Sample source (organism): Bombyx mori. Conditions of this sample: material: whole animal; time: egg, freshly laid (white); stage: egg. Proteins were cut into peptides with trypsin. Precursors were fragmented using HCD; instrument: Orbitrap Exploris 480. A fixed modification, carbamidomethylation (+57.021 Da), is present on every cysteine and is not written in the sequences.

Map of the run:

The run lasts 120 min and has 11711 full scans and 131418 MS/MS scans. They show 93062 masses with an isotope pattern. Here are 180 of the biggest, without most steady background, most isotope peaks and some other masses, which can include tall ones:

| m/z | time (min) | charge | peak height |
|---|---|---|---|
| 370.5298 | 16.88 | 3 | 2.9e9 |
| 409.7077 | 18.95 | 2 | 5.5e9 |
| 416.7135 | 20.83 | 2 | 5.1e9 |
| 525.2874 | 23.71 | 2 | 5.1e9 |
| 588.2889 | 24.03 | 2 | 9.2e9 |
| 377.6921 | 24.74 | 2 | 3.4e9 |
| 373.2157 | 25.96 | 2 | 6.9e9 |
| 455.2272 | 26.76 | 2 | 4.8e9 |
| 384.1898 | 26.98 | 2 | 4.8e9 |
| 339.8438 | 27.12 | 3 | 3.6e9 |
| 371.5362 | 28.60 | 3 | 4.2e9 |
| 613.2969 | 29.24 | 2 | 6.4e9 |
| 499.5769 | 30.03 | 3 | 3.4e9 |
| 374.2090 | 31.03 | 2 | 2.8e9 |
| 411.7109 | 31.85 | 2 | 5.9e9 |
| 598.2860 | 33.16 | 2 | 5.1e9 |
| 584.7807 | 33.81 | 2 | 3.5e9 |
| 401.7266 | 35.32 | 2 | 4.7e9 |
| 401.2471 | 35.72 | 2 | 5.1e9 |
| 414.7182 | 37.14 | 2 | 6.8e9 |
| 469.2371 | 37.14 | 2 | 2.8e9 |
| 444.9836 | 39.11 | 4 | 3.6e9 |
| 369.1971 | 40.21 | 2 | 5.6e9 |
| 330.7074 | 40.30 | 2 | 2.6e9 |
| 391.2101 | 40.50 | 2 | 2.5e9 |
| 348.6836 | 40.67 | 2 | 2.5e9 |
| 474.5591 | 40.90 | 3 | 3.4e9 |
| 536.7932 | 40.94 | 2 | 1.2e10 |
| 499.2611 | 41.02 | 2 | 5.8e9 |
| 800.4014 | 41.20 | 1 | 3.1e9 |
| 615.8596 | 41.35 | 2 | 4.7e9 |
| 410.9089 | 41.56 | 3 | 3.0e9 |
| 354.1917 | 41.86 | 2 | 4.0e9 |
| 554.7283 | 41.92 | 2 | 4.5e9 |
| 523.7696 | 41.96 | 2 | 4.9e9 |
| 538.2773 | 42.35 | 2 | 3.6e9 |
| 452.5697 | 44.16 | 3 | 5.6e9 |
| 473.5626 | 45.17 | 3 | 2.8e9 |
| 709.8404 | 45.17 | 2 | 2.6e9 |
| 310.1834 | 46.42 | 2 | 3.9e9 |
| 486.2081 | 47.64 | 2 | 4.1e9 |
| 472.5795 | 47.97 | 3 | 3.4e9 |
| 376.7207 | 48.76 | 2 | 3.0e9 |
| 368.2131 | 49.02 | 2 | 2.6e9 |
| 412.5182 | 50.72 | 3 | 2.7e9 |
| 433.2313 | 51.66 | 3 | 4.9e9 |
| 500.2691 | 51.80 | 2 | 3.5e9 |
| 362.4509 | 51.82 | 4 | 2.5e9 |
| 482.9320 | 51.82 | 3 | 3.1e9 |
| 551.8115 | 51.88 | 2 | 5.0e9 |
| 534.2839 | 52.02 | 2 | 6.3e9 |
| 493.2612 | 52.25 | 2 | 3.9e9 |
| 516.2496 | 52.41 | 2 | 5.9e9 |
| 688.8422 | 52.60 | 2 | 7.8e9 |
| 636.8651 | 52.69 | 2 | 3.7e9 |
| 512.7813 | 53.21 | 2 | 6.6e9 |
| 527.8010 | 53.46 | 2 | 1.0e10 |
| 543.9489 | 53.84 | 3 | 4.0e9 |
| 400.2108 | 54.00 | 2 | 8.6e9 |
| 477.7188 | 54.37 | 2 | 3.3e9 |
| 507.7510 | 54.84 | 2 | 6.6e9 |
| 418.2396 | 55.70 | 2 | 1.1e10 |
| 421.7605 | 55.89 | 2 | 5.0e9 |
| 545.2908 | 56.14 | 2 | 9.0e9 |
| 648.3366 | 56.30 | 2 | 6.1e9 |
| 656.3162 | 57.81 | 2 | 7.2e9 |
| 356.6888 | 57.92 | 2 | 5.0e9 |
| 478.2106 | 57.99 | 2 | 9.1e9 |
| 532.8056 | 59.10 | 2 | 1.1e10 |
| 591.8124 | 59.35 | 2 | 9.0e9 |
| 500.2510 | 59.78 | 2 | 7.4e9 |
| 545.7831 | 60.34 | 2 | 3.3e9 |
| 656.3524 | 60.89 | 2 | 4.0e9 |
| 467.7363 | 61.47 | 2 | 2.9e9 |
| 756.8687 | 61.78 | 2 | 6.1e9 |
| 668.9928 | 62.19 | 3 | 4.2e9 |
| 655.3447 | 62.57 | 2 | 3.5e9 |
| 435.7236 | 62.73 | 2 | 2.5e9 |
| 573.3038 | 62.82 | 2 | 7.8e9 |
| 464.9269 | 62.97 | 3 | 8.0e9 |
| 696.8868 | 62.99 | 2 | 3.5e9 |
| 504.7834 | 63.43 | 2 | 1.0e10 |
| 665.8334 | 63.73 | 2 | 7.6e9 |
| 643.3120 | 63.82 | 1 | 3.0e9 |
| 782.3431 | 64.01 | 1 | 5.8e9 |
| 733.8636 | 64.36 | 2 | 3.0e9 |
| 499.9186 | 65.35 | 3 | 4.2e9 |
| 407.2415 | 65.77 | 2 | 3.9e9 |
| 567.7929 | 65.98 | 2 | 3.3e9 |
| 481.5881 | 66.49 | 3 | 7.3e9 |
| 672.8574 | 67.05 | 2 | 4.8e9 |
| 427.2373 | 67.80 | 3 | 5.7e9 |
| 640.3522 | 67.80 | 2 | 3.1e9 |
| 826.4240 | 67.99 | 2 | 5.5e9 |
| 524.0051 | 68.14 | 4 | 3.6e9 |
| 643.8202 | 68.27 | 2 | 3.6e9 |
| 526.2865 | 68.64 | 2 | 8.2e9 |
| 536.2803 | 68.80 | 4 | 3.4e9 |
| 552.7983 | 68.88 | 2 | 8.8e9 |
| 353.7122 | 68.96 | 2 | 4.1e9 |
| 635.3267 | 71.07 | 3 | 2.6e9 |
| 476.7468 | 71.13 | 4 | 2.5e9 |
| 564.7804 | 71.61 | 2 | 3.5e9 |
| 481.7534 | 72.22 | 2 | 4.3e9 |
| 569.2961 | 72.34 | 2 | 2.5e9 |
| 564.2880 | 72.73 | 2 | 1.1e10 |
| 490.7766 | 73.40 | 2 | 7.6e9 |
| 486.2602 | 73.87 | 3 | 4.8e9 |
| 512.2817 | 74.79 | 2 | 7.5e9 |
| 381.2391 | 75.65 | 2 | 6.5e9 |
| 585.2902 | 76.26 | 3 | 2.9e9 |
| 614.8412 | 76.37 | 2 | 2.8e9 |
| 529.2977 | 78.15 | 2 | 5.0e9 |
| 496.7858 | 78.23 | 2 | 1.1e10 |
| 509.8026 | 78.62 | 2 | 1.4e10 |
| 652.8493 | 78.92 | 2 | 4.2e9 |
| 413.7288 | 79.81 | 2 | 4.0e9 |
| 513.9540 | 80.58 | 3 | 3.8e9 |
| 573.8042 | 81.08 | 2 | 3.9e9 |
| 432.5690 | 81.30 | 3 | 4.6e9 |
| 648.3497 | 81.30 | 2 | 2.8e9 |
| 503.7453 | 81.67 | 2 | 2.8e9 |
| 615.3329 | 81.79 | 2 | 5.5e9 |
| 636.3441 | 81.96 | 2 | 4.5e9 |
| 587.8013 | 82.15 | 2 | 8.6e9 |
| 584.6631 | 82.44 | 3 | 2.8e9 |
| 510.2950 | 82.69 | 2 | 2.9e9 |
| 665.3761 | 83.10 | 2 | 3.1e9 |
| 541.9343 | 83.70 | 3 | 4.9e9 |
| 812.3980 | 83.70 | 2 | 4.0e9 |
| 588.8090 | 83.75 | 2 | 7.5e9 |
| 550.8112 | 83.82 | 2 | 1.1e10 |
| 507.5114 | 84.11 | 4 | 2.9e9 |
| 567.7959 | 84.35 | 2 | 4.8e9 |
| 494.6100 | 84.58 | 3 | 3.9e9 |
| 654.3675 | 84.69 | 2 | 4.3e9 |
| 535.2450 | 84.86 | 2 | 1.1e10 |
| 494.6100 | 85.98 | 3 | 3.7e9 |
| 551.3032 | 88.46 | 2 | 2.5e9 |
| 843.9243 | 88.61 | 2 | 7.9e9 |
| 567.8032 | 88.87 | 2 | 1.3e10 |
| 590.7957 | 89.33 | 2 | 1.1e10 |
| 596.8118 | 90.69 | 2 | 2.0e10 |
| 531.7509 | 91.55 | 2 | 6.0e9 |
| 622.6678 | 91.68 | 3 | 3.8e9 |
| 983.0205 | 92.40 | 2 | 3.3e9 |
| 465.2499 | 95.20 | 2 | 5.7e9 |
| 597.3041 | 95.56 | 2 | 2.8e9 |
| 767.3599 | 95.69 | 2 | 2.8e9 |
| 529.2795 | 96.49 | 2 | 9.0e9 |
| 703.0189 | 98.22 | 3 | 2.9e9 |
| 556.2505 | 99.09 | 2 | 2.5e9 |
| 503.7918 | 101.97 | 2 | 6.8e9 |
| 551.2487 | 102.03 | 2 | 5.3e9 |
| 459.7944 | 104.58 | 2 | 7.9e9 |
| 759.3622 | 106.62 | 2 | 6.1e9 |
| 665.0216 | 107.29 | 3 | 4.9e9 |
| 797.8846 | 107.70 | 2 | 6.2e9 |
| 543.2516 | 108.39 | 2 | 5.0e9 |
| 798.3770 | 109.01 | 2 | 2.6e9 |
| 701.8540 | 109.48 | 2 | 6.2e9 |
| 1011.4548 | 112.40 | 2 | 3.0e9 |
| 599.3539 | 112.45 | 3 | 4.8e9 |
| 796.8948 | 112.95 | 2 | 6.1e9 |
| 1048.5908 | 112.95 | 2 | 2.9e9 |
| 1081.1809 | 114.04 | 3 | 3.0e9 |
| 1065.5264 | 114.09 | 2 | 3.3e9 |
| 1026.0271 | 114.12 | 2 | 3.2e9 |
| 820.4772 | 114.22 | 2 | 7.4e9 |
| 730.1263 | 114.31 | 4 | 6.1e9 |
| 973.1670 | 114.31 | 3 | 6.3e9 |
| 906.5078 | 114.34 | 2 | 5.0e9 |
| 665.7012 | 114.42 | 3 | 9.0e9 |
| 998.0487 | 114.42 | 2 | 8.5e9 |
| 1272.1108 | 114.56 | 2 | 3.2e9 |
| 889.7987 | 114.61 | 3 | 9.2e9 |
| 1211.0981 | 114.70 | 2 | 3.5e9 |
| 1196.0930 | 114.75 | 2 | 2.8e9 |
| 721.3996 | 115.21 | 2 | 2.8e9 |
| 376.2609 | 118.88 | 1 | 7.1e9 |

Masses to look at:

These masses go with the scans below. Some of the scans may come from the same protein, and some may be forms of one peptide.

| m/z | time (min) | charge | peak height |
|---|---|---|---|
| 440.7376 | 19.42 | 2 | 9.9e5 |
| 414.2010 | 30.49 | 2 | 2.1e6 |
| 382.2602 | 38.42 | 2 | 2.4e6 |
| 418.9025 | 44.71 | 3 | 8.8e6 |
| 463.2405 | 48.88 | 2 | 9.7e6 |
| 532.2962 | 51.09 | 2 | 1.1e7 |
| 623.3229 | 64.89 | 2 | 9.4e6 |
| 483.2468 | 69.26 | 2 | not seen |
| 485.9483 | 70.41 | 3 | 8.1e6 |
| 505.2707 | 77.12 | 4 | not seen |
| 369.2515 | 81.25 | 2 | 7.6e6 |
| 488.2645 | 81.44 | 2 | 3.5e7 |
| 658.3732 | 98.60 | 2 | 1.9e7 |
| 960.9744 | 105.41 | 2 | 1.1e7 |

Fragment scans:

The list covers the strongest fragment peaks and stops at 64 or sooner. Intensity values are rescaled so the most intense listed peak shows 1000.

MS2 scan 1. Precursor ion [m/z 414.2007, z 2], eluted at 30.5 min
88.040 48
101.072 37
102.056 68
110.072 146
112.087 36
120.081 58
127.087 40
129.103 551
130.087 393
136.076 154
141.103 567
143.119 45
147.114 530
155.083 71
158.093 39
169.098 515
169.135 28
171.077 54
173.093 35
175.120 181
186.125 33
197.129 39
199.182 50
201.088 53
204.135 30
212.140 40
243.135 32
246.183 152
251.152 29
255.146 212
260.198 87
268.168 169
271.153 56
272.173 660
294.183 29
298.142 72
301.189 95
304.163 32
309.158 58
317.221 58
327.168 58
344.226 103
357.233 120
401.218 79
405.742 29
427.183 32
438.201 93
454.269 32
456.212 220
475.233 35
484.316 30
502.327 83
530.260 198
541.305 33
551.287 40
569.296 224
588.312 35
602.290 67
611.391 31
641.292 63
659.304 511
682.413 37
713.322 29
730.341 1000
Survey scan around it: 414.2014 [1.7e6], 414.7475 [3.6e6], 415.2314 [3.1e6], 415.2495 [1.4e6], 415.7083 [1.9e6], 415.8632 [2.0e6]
Candidates: none found

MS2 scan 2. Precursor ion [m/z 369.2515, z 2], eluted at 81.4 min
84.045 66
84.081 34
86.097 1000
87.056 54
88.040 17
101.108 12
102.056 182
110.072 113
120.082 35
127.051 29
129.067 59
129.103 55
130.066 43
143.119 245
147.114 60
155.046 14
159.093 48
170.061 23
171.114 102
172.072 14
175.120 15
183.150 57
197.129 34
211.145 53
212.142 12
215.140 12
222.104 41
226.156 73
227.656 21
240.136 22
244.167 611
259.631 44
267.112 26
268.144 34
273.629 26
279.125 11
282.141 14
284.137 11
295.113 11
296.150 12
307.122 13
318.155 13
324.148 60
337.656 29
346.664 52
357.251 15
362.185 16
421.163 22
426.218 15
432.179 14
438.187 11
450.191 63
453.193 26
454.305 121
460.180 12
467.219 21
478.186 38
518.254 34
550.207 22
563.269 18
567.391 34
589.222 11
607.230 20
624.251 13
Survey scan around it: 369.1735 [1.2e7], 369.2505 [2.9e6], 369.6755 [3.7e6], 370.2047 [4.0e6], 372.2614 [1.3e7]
Candidates:
1. GLIPIPK (0.95)
Source protein: Aldo-keto reductase AKR2E4 (akr2e, H9JTG9)
Assigned peaks: 84.081 -> immonium K-NH3, 86.097 -> immonium L/I, 101.108 -> immonium K, 129.103 -> y1-H2O+, 143.119 -> a2+, 147.114 -> y1+, 171.114 -> b2+, 183.150 -> IP-CO internal, 211.145 -> IP internal, 226.156 -> y2-H2O+, 227.656 -> y4++, 244.167 -> y2+, 357.251 -> y3+, 454.305 -> y4+, 567.391 -> y5+

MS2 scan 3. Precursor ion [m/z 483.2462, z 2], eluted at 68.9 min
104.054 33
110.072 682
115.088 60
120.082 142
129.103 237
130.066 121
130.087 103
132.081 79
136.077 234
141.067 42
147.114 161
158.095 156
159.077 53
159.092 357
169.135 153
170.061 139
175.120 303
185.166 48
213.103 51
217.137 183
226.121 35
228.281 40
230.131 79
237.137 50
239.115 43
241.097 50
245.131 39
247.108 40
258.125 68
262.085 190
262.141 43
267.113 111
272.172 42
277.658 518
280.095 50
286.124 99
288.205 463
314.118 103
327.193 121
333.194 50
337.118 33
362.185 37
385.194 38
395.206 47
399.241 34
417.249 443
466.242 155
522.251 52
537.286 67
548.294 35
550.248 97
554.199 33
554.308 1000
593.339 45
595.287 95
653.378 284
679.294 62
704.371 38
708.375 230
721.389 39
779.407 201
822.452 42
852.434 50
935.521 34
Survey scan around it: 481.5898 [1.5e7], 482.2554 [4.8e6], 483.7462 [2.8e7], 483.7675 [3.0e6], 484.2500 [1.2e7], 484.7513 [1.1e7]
Candidates:
1. WALEAGYR (0.50)
2. WAIEAGYR (0.50)
Source protein: Aldo-keto reductase AKR2E4 (akr2e, H9JTG9)
Assigned peaks, taking the likeliest candidate: 136.077 -> immonium Y, 158.095 -> y1-NH3+, 159.092 -> immonium W, 175.120 -> y1+, 230.131 -> a2+, 258.125 -> b2+, 395.206 -> y3+, 466.242 -> y4+, 595.287 -> y5+, 708.375 -> y6+, 779.407 -> y7+

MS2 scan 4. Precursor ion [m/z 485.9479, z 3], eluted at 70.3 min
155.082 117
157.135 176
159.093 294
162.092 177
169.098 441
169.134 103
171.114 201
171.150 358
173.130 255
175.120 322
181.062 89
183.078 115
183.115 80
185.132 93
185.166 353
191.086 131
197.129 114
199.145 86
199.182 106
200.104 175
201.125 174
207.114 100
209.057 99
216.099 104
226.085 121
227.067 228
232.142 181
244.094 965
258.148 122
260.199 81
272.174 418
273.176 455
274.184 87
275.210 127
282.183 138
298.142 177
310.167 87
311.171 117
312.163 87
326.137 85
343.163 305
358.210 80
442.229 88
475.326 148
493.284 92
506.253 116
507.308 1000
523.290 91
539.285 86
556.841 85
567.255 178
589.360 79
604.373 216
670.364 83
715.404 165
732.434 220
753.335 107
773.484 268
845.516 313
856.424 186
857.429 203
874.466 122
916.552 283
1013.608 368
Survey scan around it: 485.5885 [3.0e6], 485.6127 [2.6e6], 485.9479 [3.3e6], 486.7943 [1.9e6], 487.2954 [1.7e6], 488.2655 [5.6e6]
Candidates:
1. DQVVPALQESLKK as its M+1 isotope (0.99)
Source protein: Aldo-keto reductase AKR2E4 (akr2e, H9JTG9)
Assigned peaks: 216.099 -> a2+, 226.085 -> b2-H2O+, 227.067 -> b2-NH3+, 244.094 -> b2+, 275.210 -> y2+, 282.183 -> PAL internal, 326.137 -> b3-NH3+, 343.163 -> b3+, 358.210 -> y6-NH3++, 442.229 -> b4+, 475.326 -> y4+, 507.308 -> y9++, 539.285 -> b5+, 556.841 -> y10++, 604.373 -> y5+, 715.404 -> y6-NH3+, 732.434 -> y6+, 845.516 -> y7+, 916.552 -> y8+, 1013.608 -> y9+

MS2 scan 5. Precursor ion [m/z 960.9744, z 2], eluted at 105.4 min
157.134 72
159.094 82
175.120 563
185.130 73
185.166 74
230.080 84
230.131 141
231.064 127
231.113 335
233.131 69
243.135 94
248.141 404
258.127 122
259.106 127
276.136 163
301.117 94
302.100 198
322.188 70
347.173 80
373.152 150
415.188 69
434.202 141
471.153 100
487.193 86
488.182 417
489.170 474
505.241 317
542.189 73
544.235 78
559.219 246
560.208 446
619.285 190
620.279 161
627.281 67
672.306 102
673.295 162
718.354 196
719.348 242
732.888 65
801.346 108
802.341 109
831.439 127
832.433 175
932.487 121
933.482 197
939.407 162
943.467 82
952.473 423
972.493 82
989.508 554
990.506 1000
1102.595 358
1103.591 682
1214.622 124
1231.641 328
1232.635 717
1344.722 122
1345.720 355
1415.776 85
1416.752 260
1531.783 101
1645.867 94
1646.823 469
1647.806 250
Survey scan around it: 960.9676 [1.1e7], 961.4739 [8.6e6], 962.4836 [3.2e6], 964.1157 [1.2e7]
Candidates:
1. EFNDALELGTIVNASGDR (0.70)
2. QFNDALELGTIVNASGDR as its M+1 isotope (0.05)
3. other (0.25)
Assigned peaks, taking the likeliest candidate: 157.134 -> AL-CO internal, 175.120 -> y1+, 185.130 -> AL internal, 230.080 -> ND internal, 243.135 -> LE internal, 259.106 -> b2-H2O+, 301.117 -> NDA internal, 347.173 -> y3+, 373.152 -> b3-H2O+, 434.202 -> y4+, 488.182 -> b4-H2O+, 489.170 -> b4-NH3+, 505.241 -> y5+, 559.219 -> b5-H2O+, 560.208 -> b5-NH3+, 619.285 -> y6+, 672.306 -> b6-H2O+, 673.295 -> b6-NH3+, 718.354 -> y7+, 801.346 -> b7-H2O+, 831.439 -> y8+, 932.487 -> y9+, 989.508 -> y10+, 1102.595 -> y11+, 1214.622 -> y12-NH3+, 1231.641 -> y12+, 1344.722 -> y13+

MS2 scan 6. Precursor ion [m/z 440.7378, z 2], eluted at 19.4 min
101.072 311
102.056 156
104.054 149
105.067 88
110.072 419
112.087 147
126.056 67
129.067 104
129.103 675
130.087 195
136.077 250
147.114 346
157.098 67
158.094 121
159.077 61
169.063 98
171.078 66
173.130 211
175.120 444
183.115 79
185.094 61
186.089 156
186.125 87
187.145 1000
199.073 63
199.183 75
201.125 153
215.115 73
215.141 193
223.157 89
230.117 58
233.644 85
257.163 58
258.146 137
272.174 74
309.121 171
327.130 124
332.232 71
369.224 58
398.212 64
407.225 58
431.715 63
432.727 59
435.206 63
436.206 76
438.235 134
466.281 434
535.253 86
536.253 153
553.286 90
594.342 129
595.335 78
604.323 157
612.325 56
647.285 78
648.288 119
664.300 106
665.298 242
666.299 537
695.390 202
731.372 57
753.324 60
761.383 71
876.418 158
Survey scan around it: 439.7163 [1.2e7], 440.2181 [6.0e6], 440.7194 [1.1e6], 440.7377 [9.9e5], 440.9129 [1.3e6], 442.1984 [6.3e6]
Candidates:
1. GQTGAPPPR (0.99)
Source protein: Aldo-keto reductase AKR2E4 (akr2e, H9JTG9)
Assigned peaks: 101.072 -> immonium Q, 112.087 -> immonium R-NH3, 158.094 -> a2+, 169.063 -> b2-NH3+, 175.120 -> y1+, 186.089 -> b2+, 233.644 -> y4++, 272.174 -> y2+, 327.130 -> b4-NH3+, 369.224 -> y3+, 466.281 -> y4+, 594.342 -> y6+, 695.390 -> y7+

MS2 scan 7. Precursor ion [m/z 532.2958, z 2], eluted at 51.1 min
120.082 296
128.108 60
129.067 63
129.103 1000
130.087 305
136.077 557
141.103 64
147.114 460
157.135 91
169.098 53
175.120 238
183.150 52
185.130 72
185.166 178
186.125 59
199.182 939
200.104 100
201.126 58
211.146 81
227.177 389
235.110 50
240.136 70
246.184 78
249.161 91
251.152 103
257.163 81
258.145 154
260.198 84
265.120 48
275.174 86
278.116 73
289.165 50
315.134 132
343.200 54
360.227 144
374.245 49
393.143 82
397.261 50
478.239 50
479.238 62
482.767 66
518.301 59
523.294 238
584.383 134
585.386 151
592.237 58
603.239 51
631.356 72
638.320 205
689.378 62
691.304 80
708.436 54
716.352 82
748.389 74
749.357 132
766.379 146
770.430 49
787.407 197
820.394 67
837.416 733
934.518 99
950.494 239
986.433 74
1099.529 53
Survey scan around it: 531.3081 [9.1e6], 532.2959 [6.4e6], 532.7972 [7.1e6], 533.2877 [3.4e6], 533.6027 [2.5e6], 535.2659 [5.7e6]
Candidates:
1. ILAQDYNVK (0.99)
Source protein: NAD(+) kinase (A0A8R2R0I3)
Assigned peaks: 129.103 -> y1-H2O+, 130.087 -> y1-NH3+, 136.077 -> immonium Y, 147.114 -> y1+, 157.135 -> LA-CO internal, 185.130 -> LA internal, 199.182 -> a2+, 200.104 -> AQ internal, 227.177 -> b2+, 246.184 -> y2+, 278.116 -> YN internal, 315.134 -> AQD internal, 343.200 -> y3-NH3+, 360.227 -> y3+, 393.143 -> DYN internal, 523.294 -> y4+, 638.320 -> y5+, 749.357 -> y6-NH3+, 766.379 -> y6+, 820.394 -> y7-NH3+, 837.416 -> y7+, 950.494 -> y8+

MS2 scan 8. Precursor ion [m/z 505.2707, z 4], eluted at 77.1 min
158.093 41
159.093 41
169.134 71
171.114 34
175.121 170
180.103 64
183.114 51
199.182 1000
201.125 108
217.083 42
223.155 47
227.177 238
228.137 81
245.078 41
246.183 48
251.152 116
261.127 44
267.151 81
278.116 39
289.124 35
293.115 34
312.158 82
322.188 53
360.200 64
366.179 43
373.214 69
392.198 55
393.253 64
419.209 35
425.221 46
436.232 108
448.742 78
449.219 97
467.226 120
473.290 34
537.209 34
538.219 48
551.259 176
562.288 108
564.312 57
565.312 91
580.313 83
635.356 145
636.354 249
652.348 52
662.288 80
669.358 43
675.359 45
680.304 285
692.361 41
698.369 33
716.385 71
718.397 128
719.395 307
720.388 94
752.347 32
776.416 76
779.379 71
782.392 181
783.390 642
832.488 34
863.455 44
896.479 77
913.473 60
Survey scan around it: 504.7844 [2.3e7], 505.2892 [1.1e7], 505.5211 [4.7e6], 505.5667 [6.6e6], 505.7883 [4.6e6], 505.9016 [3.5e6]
Candidates:
1. HLDTITPVDLHTLHYSR (0.99)
Source protein: NAD(+) kinase (A0A8R2R0I3)
Assigned peaks: 158.093 -> y1-NH3+, 175.121 -> y1+, 223.155 -> a2+, 251.152 -> b2+, 366.179 -> b3+, 425.221 -> y3+, 449.219 -> b4-H2O+, 467.226 -> b4+, 580.313 -> b5+, 669.358 -> y11++, 675.359 -> y5+, 776.416 -> y6+, 913.473 -> y7+

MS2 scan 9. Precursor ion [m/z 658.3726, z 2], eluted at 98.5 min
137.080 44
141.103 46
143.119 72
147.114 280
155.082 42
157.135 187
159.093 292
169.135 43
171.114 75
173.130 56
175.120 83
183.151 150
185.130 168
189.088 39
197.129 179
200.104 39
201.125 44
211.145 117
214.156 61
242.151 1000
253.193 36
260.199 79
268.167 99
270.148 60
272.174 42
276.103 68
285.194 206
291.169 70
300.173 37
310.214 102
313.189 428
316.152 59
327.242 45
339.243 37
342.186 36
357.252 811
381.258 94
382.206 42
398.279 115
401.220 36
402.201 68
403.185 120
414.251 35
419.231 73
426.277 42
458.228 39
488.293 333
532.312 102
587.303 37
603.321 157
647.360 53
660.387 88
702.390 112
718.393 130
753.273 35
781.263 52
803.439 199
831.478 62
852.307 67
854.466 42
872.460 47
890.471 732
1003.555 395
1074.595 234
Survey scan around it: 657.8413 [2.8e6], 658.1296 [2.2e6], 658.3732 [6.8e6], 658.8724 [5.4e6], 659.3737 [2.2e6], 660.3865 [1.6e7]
Candidates:
1. AGLALSTVDMPIK (0.99)
Source protein: Eukaryotic translation initiation factor 2 subunit 1 (693063, Q4TTE0)
Assigned peaks: 143.119 -> GL-CO internal, 147.114 -> y1+, 157.135 -> LA-CO internal, 171.114 -> GL internal, 173.130 -> LS-CO internal, 183.151 -> PI-CO internal, 185.130 -> LA internal, 189.088 -> ST internal, 201.125 -> LS internal, 211.145 -> PI internal, 214.156 -> a3+, 242.151 -> b3+, 260.199 -> y2+, 285.194 -> a4+, 313.189 -> b4+, 316.152 -> TVD internal, 339.243 -> y3-H2O+, 342.186 -> MPI internal, 357.252 -> y3+, 398.279 -> a5+, 403.185 -> STVD internal, 426.277 -> b5+, 488.293 -> y4+, 603.321 -> y5+, 702.390 -> y6+, 803.439 -> y7+, 872.460 -> y8-H2O+, 890.471 -> y8+, 1003.555 -> y9+, 1074.595 -> y10+

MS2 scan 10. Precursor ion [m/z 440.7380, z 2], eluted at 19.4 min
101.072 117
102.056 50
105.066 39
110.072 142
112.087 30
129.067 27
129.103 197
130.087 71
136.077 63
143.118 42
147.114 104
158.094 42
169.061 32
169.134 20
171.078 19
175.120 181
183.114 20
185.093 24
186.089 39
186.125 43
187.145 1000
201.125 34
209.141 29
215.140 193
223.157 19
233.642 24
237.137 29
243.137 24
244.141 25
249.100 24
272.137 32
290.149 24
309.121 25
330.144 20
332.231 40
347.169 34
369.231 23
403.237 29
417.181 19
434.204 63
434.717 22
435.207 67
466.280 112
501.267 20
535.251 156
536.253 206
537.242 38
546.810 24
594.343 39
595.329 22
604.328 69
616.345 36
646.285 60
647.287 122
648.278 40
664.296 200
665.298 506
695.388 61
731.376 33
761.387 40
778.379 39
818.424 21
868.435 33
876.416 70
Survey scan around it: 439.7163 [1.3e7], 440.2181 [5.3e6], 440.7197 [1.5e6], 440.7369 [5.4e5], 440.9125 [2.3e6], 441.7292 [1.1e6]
The same precursor as scan 6 and at about the same time. Shared peaks include scan 6's b2+, y1+, y3+, y4+, y4++, y6+ and y7+.
Candidates:
1. GQTGAPPPR (0.90)
Source protein: Aldo-keto reductase AKR2E4 (akr2e, H9JTG9)
Assigned peaks: 101.072 -> immonium Q, 112.087 -> immonium R-NH3, 158.094 -> a2+, 169.061 -> b2-NH3+, 175.120 -> y1+, 186.089 -> b2+, 233.642 -> y4++, 369.231 -> y3+, 466.280 -> y4+, 594.343 -> y6+, 695.388 -> y7+

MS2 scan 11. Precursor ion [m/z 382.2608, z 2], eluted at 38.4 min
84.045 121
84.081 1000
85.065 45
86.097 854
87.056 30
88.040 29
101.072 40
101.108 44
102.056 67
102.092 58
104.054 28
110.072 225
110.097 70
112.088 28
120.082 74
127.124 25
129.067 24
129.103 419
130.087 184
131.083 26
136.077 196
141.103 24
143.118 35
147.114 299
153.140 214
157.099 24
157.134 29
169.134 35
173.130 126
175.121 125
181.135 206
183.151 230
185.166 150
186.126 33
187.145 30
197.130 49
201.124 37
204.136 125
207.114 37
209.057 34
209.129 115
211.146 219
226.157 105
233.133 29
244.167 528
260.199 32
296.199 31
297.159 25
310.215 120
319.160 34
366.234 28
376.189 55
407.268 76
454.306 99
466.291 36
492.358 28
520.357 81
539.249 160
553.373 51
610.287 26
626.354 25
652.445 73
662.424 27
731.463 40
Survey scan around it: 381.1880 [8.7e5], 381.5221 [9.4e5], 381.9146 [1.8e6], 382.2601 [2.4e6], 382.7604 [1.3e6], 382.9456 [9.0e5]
Against scan 2, this peptide measures about 26.02 Da heavier. Shared peaks include that scan's y1+, y2+ and y4+. Moved by the same mass: scan 2's b2+ to 197.130.
Candidates:
1. [Delta:H(2)C(2)]-GLIPIPK (0.90)
Source protein: Aldo-keto reductase AKR2E4 (akr2e, H9JTG9)
Assigned peaks: 84.045 -> b1+, 84.081 -> immonium K-NH3, 86.097 -> immonium L/I, 101.108 -> immonium K, 129.103 -> y1-H2O+, 130.087 -> y1-NH3+, 147.114 -> y1+, 169.134 -> a2+, 197.130 -> b2+, 226.157 -> y2-H2O+, 244.167 -> y2+, 310.215 -> b3+, 407.268 -> b4+, 454.306 -> y4+, 492.358 -> a5+, 520.357 -> b5+

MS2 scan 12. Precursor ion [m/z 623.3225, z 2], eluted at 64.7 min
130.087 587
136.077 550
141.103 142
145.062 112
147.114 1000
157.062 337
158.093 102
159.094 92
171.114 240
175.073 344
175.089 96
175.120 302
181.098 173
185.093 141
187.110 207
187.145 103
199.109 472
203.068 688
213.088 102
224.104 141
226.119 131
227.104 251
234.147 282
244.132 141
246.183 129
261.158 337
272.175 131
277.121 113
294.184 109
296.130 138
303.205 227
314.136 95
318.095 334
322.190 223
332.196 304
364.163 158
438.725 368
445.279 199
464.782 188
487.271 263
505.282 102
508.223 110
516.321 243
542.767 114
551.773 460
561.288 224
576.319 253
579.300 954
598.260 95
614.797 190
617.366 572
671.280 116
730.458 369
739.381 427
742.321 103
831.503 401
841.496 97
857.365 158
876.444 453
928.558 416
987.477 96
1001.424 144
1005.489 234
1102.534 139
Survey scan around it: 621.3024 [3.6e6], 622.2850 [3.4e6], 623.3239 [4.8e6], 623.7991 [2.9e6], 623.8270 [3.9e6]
Candidates:
1. SDDPTLTALANK (0.99)
Source protein: Aldo-keto reductase AKR2E4 (akr2e, H9JTG9)
Assigned peaks: 130.087 -> y1-NH3+, 147.114 -> y1+, 175.073 -> a2+, 203.068 -> b2+, 244.132 -> y2-NH3+, 261.158 -> y2+, 314.136 -> DPT internal, 318.095 -> b3+, 332.196 -> y3+, 445.279 -> y4+, 464.782 -> y9++, 516.321 -> y5+, 617.366 -> y6+, 730.458 -> y7+, 831.503 -> y8+, 928.558 -> y9+

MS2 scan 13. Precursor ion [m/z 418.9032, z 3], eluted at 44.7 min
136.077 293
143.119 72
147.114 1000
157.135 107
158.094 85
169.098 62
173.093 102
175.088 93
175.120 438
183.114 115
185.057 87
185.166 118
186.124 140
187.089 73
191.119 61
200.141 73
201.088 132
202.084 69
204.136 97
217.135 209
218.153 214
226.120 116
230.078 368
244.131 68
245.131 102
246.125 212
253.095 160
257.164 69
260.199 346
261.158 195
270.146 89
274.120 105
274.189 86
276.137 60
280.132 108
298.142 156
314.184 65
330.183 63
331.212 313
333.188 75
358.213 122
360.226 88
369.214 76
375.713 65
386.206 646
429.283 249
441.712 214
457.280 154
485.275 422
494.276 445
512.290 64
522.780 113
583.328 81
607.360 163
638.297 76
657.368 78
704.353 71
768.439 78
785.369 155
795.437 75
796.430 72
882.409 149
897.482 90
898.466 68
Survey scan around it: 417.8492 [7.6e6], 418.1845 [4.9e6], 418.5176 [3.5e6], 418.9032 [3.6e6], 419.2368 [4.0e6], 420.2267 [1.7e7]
Candidates: no confident match

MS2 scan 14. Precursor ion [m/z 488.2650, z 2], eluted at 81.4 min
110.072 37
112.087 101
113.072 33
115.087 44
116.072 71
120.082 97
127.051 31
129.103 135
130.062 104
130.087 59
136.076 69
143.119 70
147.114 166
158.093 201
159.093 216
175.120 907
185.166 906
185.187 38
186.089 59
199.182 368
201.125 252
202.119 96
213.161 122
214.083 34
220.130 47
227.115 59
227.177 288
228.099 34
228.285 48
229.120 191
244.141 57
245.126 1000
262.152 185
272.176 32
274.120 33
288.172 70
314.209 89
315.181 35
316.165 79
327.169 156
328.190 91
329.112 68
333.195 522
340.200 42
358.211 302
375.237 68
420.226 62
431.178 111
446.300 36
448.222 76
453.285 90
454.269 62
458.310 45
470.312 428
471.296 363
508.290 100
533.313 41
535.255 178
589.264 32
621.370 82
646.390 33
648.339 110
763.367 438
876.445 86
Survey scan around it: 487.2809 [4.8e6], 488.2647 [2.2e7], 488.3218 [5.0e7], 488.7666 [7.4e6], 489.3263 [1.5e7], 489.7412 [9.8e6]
Candidates:
1. VIDISDWK (0.99)
Source protein: Aldo-keto reductase AKR2E4 (akr2e, H9JTG9)
Assigned peaks: 129.103 -> y1-H2O+, 130.087 -> y1-NH3+, 147.114 -> y1+, 159.093 -> immonium W, 185.166 -> a2+, 213.161 -> b2+, 315.181 -> y2-H2O+, 316.165 -> y2-NH3+, 328.190 -> b3+, 333.195 -> y2+, 431.178 -> DISD internal, 448.222 -> y3+, 535.255 -> y4+, 648.339 -> y5+, 763.367 -> y6+, 876.445 -> y7+

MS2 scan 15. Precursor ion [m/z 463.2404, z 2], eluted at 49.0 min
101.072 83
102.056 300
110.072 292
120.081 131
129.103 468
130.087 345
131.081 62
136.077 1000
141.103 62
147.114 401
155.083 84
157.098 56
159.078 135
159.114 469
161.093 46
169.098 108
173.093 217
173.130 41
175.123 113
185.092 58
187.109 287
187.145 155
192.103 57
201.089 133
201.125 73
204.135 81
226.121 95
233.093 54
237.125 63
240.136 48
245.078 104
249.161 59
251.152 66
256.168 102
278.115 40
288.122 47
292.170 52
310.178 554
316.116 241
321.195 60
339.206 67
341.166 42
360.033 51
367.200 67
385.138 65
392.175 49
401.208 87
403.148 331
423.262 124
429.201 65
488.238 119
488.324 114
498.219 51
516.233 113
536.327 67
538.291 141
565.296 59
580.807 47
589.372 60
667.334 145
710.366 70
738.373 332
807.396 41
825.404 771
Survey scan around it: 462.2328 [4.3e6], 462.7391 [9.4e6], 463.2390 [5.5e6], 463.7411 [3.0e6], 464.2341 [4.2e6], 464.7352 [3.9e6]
Candidates:
1. VSAEDIYK as its M+1 isotope (0.99)
Source protein: Eukaryotic translation initiation factor 2 subunit 1 (693063, Q4TTE0)
Assigned peaks: 102.056 -> immonium E, 129.103 -> y1-H2O+, 130.087 -> y1-NH3+, 131.081 -> SA-CO internal, 136.077 -> immonium Y, 147.114 -> y1+, 159.078 -> SA internal, 159.114 -> a2+, 169.098 -> b2-H2O+, 173.093 -> AE-CO internal, 187.109 -> b2+, 201.089 -> AE internal, 240.136 -> b3-H2O+, 245.078 -> ED internal, 288.122 -> SAE internal, 292.170 -> y2-H2O+, 310.178 -> y2+, 316.116 -> AED internal, 403.148 -> SAED internal, 423.262 -> y3+, 429.201 -> AEDI internal, 538.291 -> y4+, 667.334 -> y5+, 738.373 -> y6+, 807.396 -> y7-H2O+, 825.404 -> y7+

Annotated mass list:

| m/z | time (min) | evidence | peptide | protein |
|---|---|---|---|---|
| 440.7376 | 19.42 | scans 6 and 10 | GQTGAPPPR | akr2e |
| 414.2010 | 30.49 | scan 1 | unlabelled | - |
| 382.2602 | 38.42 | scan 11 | [Delta:H(2)C(2)]-GLIPIPK | akr2e |
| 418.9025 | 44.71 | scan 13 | unlabelled | - |
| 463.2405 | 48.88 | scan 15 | VSAEDIYK as its M+1 isotope | Eukaryotic translation initiation factor 2 subunit 1 (Q4TTE0) |
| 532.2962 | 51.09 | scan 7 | ILAQDYNVK | NAD(+) kinase (A0A8R2R0I3) |
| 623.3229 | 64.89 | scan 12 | SDDPTLTALANK | akr2e |
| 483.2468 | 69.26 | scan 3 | WALEAGYR (I or L uncertain) | akr2e |
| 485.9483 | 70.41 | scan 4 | DQVVPALQESLKK as its M+1 isotope | akr2e |
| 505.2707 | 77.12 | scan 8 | HLDTITPVDLHTLHYSR | NAD(+) kinase (A0A8R2R0I3) |
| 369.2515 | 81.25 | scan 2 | GLIPIPK | akr2e |
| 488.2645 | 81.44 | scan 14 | VIDISDWK | akr2e |
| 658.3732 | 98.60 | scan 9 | AGLALSTVDMPIK | Eukaryotic translation initiation factor 2 subunit 1 (Q4TTE0) |
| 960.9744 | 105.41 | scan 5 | EFNDALELGTIVNASGDR (uncertain) | - |

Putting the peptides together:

- Scans 2, 3, 4, 6, 10, 11, 12 and 14: 6 peptides of Aldo-keto reductase AKR2E4 (akr2e, H9JTG9). These scans cover residues 43-50, 96-108, 216-236, 253-259 and 294-301 of its 308 residues.
- Scans 7 and 8: 2 peptides of NAD(+) kinase (A0A8R2R0I3). These scans cover residues 211-227 and 327-335 of its 439 residues.
- Scans 9 and 15: 2 peptides of Eukaryotic translation initiation factor 2 subunit 1 (693063, Q4TTE0). These scans cover residues 89-96 and 212-224 of its 332 residues.